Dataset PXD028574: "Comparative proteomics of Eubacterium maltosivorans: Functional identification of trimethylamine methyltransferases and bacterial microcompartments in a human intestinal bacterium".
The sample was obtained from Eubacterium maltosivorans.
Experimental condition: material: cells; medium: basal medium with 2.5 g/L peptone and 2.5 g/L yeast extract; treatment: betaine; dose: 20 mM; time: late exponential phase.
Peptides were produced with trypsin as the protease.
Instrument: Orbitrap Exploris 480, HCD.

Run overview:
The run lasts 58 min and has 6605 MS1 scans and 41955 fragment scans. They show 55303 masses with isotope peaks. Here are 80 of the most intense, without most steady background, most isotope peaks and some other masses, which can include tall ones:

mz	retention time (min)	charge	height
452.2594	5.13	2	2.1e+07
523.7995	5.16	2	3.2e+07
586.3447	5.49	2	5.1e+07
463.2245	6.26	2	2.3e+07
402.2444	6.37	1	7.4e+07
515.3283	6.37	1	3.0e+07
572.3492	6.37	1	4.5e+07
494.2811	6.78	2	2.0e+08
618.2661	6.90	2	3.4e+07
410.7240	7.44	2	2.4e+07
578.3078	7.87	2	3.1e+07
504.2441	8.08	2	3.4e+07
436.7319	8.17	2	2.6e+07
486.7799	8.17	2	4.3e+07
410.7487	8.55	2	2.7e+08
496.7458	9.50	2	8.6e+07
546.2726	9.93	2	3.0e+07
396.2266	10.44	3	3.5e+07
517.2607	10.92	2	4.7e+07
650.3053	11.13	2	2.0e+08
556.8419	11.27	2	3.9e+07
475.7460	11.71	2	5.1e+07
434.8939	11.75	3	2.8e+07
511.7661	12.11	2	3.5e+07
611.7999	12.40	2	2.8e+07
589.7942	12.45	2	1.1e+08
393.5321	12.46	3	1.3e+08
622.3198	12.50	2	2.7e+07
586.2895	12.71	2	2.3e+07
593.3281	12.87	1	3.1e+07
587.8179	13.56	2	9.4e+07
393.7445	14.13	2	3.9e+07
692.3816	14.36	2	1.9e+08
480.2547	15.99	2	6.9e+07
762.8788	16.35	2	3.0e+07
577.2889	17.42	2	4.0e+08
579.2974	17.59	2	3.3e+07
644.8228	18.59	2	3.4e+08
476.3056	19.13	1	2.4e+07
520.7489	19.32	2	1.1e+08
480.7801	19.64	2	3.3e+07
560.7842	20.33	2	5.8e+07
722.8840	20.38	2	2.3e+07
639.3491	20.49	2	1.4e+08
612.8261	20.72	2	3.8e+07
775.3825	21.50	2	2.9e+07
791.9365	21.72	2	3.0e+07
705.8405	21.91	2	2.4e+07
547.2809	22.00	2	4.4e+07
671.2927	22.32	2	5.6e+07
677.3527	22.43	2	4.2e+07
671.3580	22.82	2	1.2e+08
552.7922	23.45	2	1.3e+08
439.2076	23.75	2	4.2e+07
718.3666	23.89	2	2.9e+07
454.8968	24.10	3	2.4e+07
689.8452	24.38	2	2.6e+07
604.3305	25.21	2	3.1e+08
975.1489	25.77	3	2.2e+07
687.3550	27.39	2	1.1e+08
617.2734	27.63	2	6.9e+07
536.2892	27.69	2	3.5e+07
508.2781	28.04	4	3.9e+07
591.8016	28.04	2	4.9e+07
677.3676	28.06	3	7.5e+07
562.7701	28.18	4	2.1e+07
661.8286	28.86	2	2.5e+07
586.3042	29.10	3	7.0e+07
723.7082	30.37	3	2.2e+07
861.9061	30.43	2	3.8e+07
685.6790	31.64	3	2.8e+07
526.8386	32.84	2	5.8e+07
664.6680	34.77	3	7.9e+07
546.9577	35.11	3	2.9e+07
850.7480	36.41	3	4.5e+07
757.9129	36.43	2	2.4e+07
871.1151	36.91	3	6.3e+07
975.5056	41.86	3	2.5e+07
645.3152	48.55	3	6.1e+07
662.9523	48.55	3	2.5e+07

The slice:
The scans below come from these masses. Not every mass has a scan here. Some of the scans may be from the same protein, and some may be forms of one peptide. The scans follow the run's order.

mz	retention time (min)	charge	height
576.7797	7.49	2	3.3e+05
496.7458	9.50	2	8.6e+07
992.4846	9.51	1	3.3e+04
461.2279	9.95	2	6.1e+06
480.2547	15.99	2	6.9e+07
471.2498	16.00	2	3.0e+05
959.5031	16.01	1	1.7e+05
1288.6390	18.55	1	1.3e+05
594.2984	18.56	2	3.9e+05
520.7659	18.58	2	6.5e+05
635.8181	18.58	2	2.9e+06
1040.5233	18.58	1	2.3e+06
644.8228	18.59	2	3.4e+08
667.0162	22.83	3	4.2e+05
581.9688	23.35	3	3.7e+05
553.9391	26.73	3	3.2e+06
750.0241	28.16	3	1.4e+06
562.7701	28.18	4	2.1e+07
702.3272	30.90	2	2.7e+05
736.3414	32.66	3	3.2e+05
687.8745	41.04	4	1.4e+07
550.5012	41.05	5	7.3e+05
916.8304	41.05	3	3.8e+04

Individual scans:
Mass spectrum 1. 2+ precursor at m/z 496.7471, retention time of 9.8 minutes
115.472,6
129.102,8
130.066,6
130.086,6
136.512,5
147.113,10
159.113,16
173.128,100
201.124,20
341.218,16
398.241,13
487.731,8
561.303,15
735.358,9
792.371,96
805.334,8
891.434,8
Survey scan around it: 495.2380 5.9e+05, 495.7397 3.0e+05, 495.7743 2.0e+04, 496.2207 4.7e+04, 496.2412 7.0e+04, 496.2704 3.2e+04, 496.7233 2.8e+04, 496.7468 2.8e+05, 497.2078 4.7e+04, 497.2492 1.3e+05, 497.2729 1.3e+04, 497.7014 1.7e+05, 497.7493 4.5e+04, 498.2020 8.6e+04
Possible peptides:
- TVGC(pam)YGPPK: 90%
Labelled peaks:
m/z 173.128: a2
m/z 792.371: y7
m/z 201.124: b2
m/z 341.218: y3
m/z 561.303: y5
m/z 398.241: y4
m/z 147.113: y1
m/z 735.358: y6
m/z 129.102: y1-H2O
m/z 891.434: y8
m/z 130.086: y1-NH3

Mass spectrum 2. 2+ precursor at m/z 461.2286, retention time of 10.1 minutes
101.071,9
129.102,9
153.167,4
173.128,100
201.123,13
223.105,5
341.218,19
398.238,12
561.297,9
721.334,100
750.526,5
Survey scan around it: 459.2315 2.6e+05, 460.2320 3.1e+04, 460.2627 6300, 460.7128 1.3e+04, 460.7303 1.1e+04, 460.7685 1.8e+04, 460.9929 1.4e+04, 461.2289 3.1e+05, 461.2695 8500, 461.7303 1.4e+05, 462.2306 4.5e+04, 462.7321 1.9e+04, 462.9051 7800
Compared with scan 1, this peptide measures about 71.04 Da lighter. Shared peaks include that scan's b2, y3, y4 and y5. Shifted by that mass: that scan's y7 to 721.334.
Possible peptides:
- TVGCYGPPK: 99%
Labelled peaks:
m/z 721.334: y7
m/z 173.128: a2
m/z 341.218: y3
m/z 201.123: b2
m/z 398.238: y4
m/z 129.102: y1-H2O
m/z 561.297: y5

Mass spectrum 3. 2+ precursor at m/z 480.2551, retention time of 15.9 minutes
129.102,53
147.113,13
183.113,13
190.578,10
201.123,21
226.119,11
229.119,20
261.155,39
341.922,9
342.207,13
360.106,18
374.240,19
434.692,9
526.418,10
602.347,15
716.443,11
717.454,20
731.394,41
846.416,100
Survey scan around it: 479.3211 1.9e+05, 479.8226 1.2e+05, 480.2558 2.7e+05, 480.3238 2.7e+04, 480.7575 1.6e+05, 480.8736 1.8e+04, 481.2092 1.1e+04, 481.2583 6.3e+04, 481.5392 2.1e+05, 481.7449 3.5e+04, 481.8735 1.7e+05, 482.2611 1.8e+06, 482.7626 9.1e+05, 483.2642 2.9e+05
Possible peptides:
- IDEDLLNK: 99%
Labelled peaks:
m/z 846.416: y7
m/z 129.102: y1-H2O
m/z 731.394: y6
m/z 261.155: y2
m/z 201.123: a2
m/z 229.119: b2
m/z 374.240: y3
m/z 360.106: internal-DED
m/z 602.347: y5
m/z 147.113: y1

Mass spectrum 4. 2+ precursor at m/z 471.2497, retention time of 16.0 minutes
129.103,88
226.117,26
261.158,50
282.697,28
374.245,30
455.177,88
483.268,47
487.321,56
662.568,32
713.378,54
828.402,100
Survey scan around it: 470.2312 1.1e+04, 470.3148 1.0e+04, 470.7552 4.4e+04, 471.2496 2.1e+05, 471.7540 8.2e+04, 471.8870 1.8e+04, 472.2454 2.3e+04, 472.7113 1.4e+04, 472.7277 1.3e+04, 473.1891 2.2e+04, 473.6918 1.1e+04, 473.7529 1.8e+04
Compared with scan 3, this peptide measures about 18.01 Da lighter. Shared peaks include that scan's y2 and y3. Moved by the same mass: that scan's y6 to 713.378, y7 to 828.402.
Possible peptides:
- IDE(-h2o)DLLNK: 55%
- IDED(-h2o)LLNK: 30%
The fragments leave the site open.
Labelled peaks (top candidate):
m/z 828.402: y7
m/z 455.177: b4
m/z 129.103: y1-H2O
m/z 487.321: y4
m/z 713.378: y6
m/z 261.158: y2
m/z 374.245: y3

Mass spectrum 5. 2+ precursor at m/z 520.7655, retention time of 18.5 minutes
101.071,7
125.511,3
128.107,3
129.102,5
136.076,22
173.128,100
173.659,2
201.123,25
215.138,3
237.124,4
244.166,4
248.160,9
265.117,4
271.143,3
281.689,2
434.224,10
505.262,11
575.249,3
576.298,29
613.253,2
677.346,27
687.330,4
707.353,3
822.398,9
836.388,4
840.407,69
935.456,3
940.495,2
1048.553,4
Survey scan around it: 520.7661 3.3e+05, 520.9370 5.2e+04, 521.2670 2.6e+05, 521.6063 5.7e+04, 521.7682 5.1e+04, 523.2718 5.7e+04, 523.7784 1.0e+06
Possible peptides:
- TVYTAAGETK: 99%
Labelled peaks:
m/z 173.128: a2
m/z 840.407: y8
m/z 576.298: y6
m/z 677.346: y7
m/z 201.123: b2
m/z 136.076: immonium Y
m/z 505.262: y5
m/z 434.224: y4
m/z 248.160: y2
m/z 822.398: y8-H2O
m/z 129.102: y1-H2O
m/z 237.124: internal-YT-CO
m/z 265.117: internal-YT

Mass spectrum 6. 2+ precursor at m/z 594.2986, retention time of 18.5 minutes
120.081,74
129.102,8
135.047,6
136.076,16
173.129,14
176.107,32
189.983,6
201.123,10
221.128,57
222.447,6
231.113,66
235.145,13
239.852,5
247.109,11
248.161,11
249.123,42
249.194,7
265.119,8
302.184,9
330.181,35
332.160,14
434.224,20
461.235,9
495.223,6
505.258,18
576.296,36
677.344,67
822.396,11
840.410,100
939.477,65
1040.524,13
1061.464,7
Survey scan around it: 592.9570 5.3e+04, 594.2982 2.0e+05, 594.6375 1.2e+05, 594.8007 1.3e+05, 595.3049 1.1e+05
Against scan 5, the neutral mass is about 147.07 Da heavier. The two peak together, so the shorter may have broken off the longer in the ion source. Recurring here: that scan's y2, y4, y5, y6, y7 and y8.
Possible peptides:
- FTVYTAAGETK: 99%
Labelled peaks:
m/z 840.410: y8
m/z 120.081: immonium F
m/z 677.344: y7
m/z 231.113: b2-H2O
m/z 939.477: y9
m/z 221.128: a2
m/z 249.123: b2
m/z 576.296: y6
m/z 330.181: b3-H2O
m/z 434.224: y4
m/z 505.258: y5
m/z 136.076: immonium Y
m/z 173.129: internal-TV-CO
m/z 1040.524: y10
m/z 248.161: y2
m/z 247.109: internal-YT-H2O
m/z 822.396: y8-H2O
m/z 201.123: internal-TV
m/z 461.235: y9-H2O^2+
m/z 265.119: internal-YT
m/z 129.102: y1-H2O

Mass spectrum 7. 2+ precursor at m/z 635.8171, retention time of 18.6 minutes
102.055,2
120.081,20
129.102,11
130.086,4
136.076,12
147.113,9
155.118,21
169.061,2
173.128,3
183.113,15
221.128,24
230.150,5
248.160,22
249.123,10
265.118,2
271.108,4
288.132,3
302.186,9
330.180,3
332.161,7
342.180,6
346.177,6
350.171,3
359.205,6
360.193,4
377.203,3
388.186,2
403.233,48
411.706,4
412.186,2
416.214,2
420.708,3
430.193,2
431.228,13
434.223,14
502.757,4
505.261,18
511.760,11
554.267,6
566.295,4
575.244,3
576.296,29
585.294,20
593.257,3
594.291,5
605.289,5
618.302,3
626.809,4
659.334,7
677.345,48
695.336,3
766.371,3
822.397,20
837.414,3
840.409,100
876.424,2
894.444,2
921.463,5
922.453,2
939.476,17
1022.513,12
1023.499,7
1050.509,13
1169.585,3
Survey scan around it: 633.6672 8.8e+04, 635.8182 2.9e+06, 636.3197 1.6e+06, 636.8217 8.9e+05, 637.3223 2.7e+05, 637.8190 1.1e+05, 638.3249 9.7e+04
Compared with scan 6, this peptide measures about 83.04 Da heavier. The two peak together, so the shorter may have broken off the longer in the ion source. Recurring here: that scan's y2, y4, y5, y6, y7, y8 and y9. Moved by the same mass: that scan's b2 to 332.161 (b3 here).
Possible peptides:
- TFT(-h2o)VYTAAGETK: 85%
Labelled peaks:
m/z 840.409: y8
m/z 403.233: a4
m/z 677.345: y7
m/z 576.296: y6
m/z 221.128: a2
m/z 248.160: y2
m/z 155.118: internal-T(-h2o)V-CO
m/z 822.397: y8-H2O
m/z 120.081: immonium F
m/z 585.294: y11^2+
m/z 505.261: y5
m/z 939.476: y9
m/z 183.113: internal-T(-h2o)V
m/z 434.223: y4
m/z 431.228: b4
m/z 136.076: immonium Y
m/z 1022.513: y10
m/z 129.102: y1-H2O
m/z 511.760: y10^2+
m/z 249.123: b2
m/z 147.113: y1
m/z 659.334: y7-H2O
m/z 332.161: b3
m/z 346.177: internal-T(-h2o)VY
m/z 921.463: y9-H2O
m/z 594.291: b5
m/z 230.150: y2-H2O
m/z 566.295: a5
m/z 411.706: y8-H2O^2+
m/z 130.086: y1-NH3
m/z 502.757: y10-H2O^2+
m/z 626.809: prec-H2O^2+
m/z 695.336: b6
m/z 766.371: b7
m/z 420.708: y8^2+
m/z 330.180: internal-FT(-h2o)V
m/z 1169.585: y11
m/z 837.414: b8
m/z 377.203: y3
m/z 102.055: immonium E
m/z 416.214: y4-H2O
m/z 876.424: b9-H2O
m/z 265.118: internal-YT
m/z 922.453: y9-NH3

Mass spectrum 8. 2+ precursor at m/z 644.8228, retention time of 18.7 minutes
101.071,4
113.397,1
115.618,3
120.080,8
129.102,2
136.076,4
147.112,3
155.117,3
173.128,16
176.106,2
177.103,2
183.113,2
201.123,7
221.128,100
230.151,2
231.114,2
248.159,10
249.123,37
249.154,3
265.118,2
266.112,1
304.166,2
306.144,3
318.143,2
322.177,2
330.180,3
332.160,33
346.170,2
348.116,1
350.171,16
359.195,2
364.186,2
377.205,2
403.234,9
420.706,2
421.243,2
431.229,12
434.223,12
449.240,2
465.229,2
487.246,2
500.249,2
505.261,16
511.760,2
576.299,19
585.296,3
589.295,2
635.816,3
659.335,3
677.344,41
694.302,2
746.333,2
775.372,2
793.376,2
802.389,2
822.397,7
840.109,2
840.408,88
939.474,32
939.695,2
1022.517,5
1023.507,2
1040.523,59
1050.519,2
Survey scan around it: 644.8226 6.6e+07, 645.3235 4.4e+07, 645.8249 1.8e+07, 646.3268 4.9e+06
Against scan 7, the neutral mass is about 18.01 Da heavier. The peaks in common include that scan's y3, y4, y5, y6, y7, y8, y8^2+ and y9. Shifted by that mass: that scan's b3 to 350.171, b4 to 449.240, y10 to 1040.523.
Possible peptides:
- TFTVYTAAGETK: 99%
Labelled peaks:
m/z 221.128: a2
m/z 840.408: y8
m/z 1040.523: y10
m/z 677.344: y7
m/z 249.123: b2
m/z 332.160: b3-H2O
m/z 939.474: y9
m/z 576.299: y6
m/z 350.171: b3
m/z 505.261: y5
m/z 173.128: internal-TV-CO
m/z 434.223: y4
m/z 431.229: b4-H2O
m/z 248.159: y2
m/z 120.080: immonium F
m/z 201.123: internal-TV
m/z 822.397: y8-H2O
m/z 1022.517: y10-H2O
m/z 136.076: immonium Y
m/z 585.296: y11-H2O^2+
m/z 635.816: prec-H2O^2+
m/z 659.335: y7-H2O
m/z 147.112: y1
m/z 359.195: y3-H2O
m/z 364.186: internal-TVY
m/z 230.151: y2-H2O
m/z 183.113: internal-TV-H2O
m/z 129.102: y1-H2O
m/z 1023.507: y10-NH3
m/z 487.246: y5-H2O
m/z 511.760: y10-H2O^2+
m/z 420.706: y8^2+
m/z 377.205: y3
m/z 449.240: b4
m/z 322.177: a3
m/z 421.243: a4
m/z 265.118: internal-YT
m/z 231.114: b2-H2O

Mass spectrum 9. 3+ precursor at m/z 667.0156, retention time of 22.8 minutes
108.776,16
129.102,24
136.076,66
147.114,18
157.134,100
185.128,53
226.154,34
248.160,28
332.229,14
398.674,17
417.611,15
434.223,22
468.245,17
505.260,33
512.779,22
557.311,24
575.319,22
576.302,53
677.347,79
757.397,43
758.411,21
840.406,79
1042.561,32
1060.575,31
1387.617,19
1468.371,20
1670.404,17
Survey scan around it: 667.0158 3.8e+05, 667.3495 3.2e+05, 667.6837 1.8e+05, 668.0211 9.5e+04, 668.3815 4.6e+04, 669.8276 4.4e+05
Compared with scan 8, the neutral mass is about 710.39 Da heavier. The peaks in common include scan 8's y1, y2, y4, y5, y6, y7 and y8. Shifted by that mass: scan 8's b3 to 1060.575 (b10 here).
Possible peptides:
- ALETAPKTFTVYTAAGETK: 99%
Labelled peaks:
m/z 157.134: a2
m/z 840.406: y8
m/z 677.347: y7
m/z 136.076: immonium Y
m/z 576.302: y6
m/z 185.128: b2
m/z 757.397: y14^2+
m/z 226.154: internal-PK
m/z 505.260: y5
m/z 1042.561: b10-H2O
m/z 1060.575: b10
m/z 248.160: y2
m/z 129.102: y1-H2O
m/z 434.223: y4
m/z 575.319: internal-PKTFT
m/z 147.114: y1
m/z 468.245: b5-H2O

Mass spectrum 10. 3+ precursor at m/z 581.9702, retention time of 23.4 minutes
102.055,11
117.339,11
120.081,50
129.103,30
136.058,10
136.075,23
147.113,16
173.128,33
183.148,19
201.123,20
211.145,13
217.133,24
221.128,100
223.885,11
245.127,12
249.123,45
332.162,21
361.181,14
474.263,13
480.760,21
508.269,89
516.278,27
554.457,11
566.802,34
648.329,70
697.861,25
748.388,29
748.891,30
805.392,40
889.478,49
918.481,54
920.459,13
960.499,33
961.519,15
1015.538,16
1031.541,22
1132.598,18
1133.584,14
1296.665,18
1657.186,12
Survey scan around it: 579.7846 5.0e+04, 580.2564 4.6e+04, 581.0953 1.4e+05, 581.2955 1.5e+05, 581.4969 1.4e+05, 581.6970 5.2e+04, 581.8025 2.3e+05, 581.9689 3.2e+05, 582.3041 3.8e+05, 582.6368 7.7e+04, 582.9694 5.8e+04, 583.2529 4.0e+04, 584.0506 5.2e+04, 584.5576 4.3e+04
Against scan 8, the neutral mass is about 455.26 Da heavier. Shared peaks include that scan's b2. Shifted by that mass, divided by the ion's charge: scan 8's y4 to 889.478 (y8 here), y5 to 960.499 (y9 here), y6 to 1031.541 (y10 here), y7 to 1132.598 (y11 here), y8^2+ to 648.329 (y12^2+ here).
Possible peptides:
- TFTVYTAAGETKIGER: 99%
Labelled peaks:
m/z 221.128: a2
m/z 648.329: y12^2+
m/z 120.081: immonium F
m/z 889.478: y8
m/z 249.123: b2
m/z 566.802: y11^2+
m/z 173.128: internal-TV-CO
m/z 960.499: y9
m/z 748.891: y14^2+ isotope
m/z 748.388: y14^2+
m/z 516.278: y10^2+
m/z 697.861: y13^2+
m/z 136.075: immonium Y
m/z 1031.541: y10
m/z 480.760: y9^2+
m/z 332.162: b3-H2O
m/z 201.123: internal-TV
m/z 1132.598: y11
m/z 361.181: y3
m/z 474.263: y4
m/z 102.055: immonium E

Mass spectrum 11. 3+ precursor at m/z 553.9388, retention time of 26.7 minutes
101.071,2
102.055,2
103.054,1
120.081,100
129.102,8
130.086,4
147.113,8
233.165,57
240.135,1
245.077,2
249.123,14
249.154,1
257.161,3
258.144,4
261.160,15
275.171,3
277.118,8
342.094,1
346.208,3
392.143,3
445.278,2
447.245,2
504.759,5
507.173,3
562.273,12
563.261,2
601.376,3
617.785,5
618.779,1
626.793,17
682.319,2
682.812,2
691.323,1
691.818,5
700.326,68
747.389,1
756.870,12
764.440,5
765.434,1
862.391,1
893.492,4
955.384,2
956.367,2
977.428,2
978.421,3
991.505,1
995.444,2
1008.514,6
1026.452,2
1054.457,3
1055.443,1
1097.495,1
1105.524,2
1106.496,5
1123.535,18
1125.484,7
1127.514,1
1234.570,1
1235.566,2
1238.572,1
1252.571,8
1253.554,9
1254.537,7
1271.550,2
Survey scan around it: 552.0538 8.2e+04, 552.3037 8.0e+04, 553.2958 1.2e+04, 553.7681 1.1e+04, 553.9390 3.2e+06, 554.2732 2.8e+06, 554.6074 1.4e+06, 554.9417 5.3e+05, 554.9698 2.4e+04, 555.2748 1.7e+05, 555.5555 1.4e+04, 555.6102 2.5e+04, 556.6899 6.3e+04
Possible peptides:
- FLFEDDEYRVAQK: 99%
Labelled peaks:
m/z 120.081: immonium F
m/z 700.326: y11^2+
m/z 233.165: a2
m/z 1123.535: y9
m/z 626.793: y10^2+
m/z 261.160: b2
m/z 249.123: internal-FE-CO
m/z 562.273: y9^2+
m/z 756.870: y12^2+
m/z 277.118: internal-FE
m/z 147.113: y1
m/z 129.102: y1-H2O
m/z 1252.571: y10
m/z 1008.514: y8
m/z 617.785: y10-H2O^2+
m/z 504.759: y8^2+
m/z 764.440: y6
m/z 691.818: y11-NH3^2+
m/z 258.144: y2-NH3
m/z 893.492: y7
m/z 130.086: y1-NH3
m/z 392.143: internal-FED
m/z 275.171: y2
m/z 601.376: y5
m/z 257.161: y2-H2O
m/z 346.208: y3
m/z 507.173: internal-FEDD
m/z 1235.566: y10-NH3
m/z 101.071: immonium Q
m/z 447.245: y7^2+
m/z 445.278: y4
m/z 1105.524: y9-H2O
m/z 245.077: internal-ED
m/z 102.055: immonium E
m/z 691.323: y11-H2O^2+
m/z 1234.570: y10-H2O

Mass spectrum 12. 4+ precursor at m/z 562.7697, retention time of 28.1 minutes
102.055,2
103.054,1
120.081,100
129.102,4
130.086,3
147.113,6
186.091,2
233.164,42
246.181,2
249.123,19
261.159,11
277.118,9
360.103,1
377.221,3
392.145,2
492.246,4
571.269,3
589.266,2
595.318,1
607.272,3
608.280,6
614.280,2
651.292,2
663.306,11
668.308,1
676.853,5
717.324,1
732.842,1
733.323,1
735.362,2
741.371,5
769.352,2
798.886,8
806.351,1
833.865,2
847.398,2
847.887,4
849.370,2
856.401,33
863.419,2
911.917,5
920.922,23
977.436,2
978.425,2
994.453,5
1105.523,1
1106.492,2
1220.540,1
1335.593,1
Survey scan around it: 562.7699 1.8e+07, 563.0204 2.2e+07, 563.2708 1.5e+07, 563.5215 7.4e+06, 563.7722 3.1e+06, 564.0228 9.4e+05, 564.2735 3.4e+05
Relative to scan 11, this peptide measures about 588.26 Da heavier. Shared peaks include scan 11's b2 and y1. Shifted by that mass, divided by the ion's charge: scan 11's y2 to 863.419 (y7 here), y7^2+ to 741.371 (y12^2+ here), y8^2+ to 798.886 (y13^2+ here), y9^2+ to 856.401 (y14^2+ here), y10^2+ to 920.922 (y15^2+ here).
Possible peptides:
- FLFEDDEYRVAQKDDMVK: 99%
Labelled peaks:
m/z 120.081: immonium F
m/z 233.164: a2
m/z 856.401: y14^2+
m/z 920.922: y15^2+
m/z 249.123: internal-FE-CO
m/z 261.159: b2
m/z 663.306: y16^3+
m/z 277.118: internal-FE
m/z 798.886: y13^2+
m/z 147.113: y1
m/z 911.917: y15-H2O^2+
m/z 741.371: y12^2+
m/z 676.853: y11^2+
m/z 994.453: y16^2+
m/z 847.887: y14-NH3^2+
m/z 129.102: y1-H2O
m/z 492.246: y4
m/z 130.086: y1-NH3
m/z 607.272: y5
m/z 571.269: y14^3+
m/z 377.221: y3
m/z 735.362: y6
m/z 847.398: y14-H2O^2+
m/z 614.280: y15^3+
m/z 102.055: immonium E
m/z 246.181: y2
m/z 589.266: y5-H2O
m/z 392.145: internal-FED
m/z 863.419: y7
m/z 595.318: y10^2+
m/z 668.308: b16^3+
m/z 360.103: internal-EDD

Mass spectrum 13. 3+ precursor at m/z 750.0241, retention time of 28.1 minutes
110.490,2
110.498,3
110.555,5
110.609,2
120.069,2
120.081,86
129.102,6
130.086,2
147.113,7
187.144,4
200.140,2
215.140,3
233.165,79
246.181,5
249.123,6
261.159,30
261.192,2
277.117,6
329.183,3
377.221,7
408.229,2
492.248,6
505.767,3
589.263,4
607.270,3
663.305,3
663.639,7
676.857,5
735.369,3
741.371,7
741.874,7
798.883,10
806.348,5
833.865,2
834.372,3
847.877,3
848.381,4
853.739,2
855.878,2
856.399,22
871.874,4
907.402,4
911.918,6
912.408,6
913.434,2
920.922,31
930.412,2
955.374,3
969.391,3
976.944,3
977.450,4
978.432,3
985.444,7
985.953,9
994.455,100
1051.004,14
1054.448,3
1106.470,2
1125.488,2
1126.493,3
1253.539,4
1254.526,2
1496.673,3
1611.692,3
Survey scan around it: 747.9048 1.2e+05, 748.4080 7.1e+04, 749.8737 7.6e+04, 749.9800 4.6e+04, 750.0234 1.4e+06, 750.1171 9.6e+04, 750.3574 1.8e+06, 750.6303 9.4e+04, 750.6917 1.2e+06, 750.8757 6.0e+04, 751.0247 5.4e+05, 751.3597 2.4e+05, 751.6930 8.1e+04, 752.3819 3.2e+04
Same neutral mass as scan 12, in a different charge state and at about the same time. The peaks in common include that scan's y6, y11^2+, y12^2+, y13^2+, y14^2+, y15^2+, y16^2+ and y16^3+.
Possible peptides:
- FLFEDDEYRVAQKDDMVK: 99%
Labelled peaks:
m/z 994.455: y16^2+
m/z 120.081: immonium F
m/z 233.165: a2
m/z 920.922: y15^2+
m/z 261.159: b2
m/z 856.399: y14^2+
m/z 1051.004: y17^2+
m/z 798.883: y13^2+
m/z 985.953: y16-H2O^2+ isotope
m/z 377.221: y3
m/z 741.874: y12^2+ isotope
m/z 985.444: y16-H2O^2+
m/z 663.639: y16^3+ isotope
m/z 741.371: y12^2+
m/z 147.113: y1
m/z 249.123: internal-FE-CO
m/z 912.408: y15-NH3^2+
m/z 492.248: y4
m/z 129.102: y1-H2O
m/z 911.918: y15-H2O^2+
m/z 277.117: internal-FE
m/z 676.857: y11^2+
m/z 246.181: y2
m/z 589.263: y5-H2O
m/z 663.305: y16^3+
m/z 735.369: y6
m/z 607.270: y5
m/z 1496.673: b12-NH3
m/z 130.086: y1-NH3
m/z 408.229: b3

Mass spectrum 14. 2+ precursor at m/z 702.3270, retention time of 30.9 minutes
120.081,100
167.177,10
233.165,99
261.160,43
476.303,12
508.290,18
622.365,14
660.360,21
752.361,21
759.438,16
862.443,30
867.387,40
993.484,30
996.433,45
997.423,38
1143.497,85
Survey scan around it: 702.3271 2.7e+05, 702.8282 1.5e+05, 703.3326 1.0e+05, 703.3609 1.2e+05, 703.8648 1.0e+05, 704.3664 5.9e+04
Relative to scan 11, the neutral mass is about 256.16 Da lighter. Shared peaks include that scan's b2. Shifted by that mass: that scan's y6 to 508.290 (y4 here), y8 to 752.361 (y6 here), y9 to 867.387 (y7 here), y10 to 996.433 (y8 here).
Possible peptides:
- FLFEDDEYRVA: 99%
Labelled peaks:
m/z 120.081: immonium F
m/z 233.165: a2
m/z 1143.497: y9
m/z 996.433: y8
m/z 261.160: b2
m/z 867.387: y7
m/z 752.361: y6
m/z 508.290: y4

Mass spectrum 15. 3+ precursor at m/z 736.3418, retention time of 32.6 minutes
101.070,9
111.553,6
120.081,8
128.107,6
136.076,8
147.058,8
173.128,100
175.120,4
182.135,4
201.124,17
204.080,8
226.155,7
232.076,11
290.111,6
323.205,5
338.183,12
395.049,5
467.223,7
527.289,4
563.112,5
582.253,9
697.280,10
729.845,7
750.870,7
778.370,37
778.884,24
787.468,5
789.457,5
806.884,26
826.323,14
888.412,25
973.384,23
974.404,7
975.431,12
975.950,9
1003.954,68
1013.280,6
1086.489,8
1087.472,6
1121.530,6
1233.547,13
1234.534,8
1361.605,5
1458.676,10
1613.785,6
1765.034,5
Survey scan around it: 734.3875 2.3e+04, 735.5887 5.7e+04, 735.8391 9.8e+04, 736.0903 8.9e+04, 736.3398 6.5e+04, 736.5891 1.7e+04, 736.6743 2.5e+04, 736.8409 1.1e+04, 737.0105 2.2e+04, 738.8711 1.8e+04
Possible peptides:
- TVGC(pam)YGPPKFLFEDDEYR: 90%
Labelled peaks:
m/z 173.128: a2
m/z 1003.954: y16^2+
m/z 778.370: y12^2+
m/z 806.884: y13^2+
m/z 888.412: y14^2+
m/z 973.384: y7
m/z 201.124: b2
m/z 826.323: y6
m/z 1233.547: y9
m/z 338.183: y2
m/z 975.431: y15^2+
m/z 232.076: internal-GC(pam)
m/z 697.280: y5
m/z 1458.676: y11
m/z 582.253: y4
m/z 204.080: internal-GC(pam)-CO
m/z 1086.489: y8
m/z 120.081: immonium F
m/z 136.076: immonium Y
m/z 467.223: y3
m/z 226.155: internal-PK
m/z 729.845: y11^2+
m/z 1121.530: b10
m/z 323.205: internal-PPK
m/z 175.120: y1

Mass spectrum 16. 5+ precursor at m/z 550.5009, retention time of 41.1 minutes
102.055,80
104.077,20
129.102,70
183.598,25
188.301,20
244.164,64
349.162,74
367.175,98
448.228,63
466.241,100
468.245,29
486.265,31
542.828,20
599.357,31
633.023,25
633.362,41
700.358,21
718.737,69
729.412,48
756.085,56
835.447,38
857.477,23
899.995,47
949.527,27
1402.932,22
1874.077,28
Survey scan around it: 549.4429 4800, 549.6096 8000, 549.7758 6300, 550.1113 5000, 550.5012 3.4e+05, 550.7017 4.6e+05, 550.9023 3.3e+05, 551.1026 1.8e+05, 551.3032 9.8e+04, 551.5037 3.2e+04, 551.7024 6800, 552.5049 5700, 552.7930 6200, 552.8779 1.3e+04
Possible peptides:
- HGATVEGSIVKIDEDLLNKALETAPK: 90%
Labelled peaks:
m/z 466.241: b5
m/z 367.175: b4
m/z 102.055: immonium E
m/z 349.162: b4-H2O
m/z 129.102: y1-H2O
m/z 718.737: y20^3+
m/z 244.164: y2
m/z 448.228: b5-H2O
m/z 729.412: y7
m/z 633.362: y17^3+ isotope
m/z 835.447: y15^2+
m/z 599.357: y11^2+
m/z 633.023: y17^3+
m/z 542.828: y10^2+

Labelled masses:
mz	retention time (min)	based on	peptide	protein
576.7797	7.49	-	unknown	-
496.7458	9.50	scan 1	TVGC(pam)YGPPK	Trimethylamine methyltransferase (A0A4P9C9U6)
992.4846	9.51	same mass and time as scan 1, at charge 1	TVGC(pam)YGPPK	Trimethylamine methyltransferase (A0A4P9C9U6)
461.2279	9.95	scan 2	TVGCYGPPK	Trimethylamine methyltransferase (A0A4P9C9U6)
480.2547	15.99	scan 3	IDEDLLNK	Trimethylamine methyltransferase (A0A4P9C9U6)
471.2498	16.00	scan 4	IDE(-h2o)DLLNK (site uncertain)	Trimethylamine methyltransferase (A0A4P9C9U6)
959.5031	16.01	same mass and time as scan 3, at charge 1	IDEDLLNK	Trimethylamine methyltransferase (A0A4P9C9U6)
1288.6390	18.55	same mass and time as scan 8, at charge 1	TFTVYTAAGETK	Trimethylamine methyltransferase (A0A4P9C9U6)
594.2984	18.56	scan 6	FTVYTAAGETK	Trimethylamine methyltransferase (A0A4P9C9U6)
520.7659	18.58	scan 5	TVYTAAGETK	Trimethylamine methyltransferase (A0A4P9C9U6)
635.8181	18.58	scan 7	TFT(-h2o)VYTAAGETK	Trimethylamine methyltransferase (A0A4P9C9U6)
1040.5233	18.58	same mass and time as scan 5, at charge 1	TVYTAAGETK	Trimethylamine methyltransferase (A0A4P9C9U6)
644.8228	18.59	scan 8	TFTVYTAAGETK	Trimethylamine methyltransferase (A0A4P9C9U6)
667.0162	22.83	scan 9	ALETAPKTFTVYTAAGETK	Trimethylamine methyltransferase (A0A4P9C9U6)
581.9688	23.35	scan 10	TFTVYTAAGETKIGER	Trimethylamine methyltransferase (A0A4P9C9U6)
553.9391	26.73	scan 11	FLFEDDEYRVAQK	Trimethylamine methyltransferase (A0A4P9C9U6)
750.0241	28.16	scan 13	FLFEDDEYRVAQKDDMVK	Trimethylamine methyltransferase (A0A4P9C9U6)
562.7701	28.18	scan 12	FLFEDDEYRVAQKDDMVK	Trimethylamine methyltransferase (A0A4P9C9U6)
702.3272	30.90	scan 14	FLFEDDEYRVA	Trimethylamine methyltransferase (A0A4P9C9U6)
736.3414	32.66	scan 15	TVGC(pam)YGPPKFLFEDDEYR	Trimethylamine methyltransferase (A0A4P9C9U6)
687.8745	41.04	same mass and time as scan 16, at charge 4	HGATVEGSIVKIDEDLLNKALETAPK	Trimethylamine methyltransferase (A0A4P9C9U6)
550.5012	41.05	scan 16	HGATVEGSIVKIDEDLLNKALETAPK	Trimethylamine methyltransferase (A0A4P9C9U6)
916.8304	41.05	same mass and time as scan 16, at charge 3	HGATVEGSIVKIDEDLLNKALETAPK	Trimethylamine methyltransferase (A0A4P9C9U6)

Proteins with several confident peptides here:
- Scans 1, 2, 3, 4, 5, 6, 7, 8, 9, 10, 11, 12, 13, 14, 15 and 16: 12 peptides of Trimethylamine methyltransferase (CPZ25_013865, A0A4P9C9U6). These scans cover residues 47-88 and 93-119 of its 485 residues.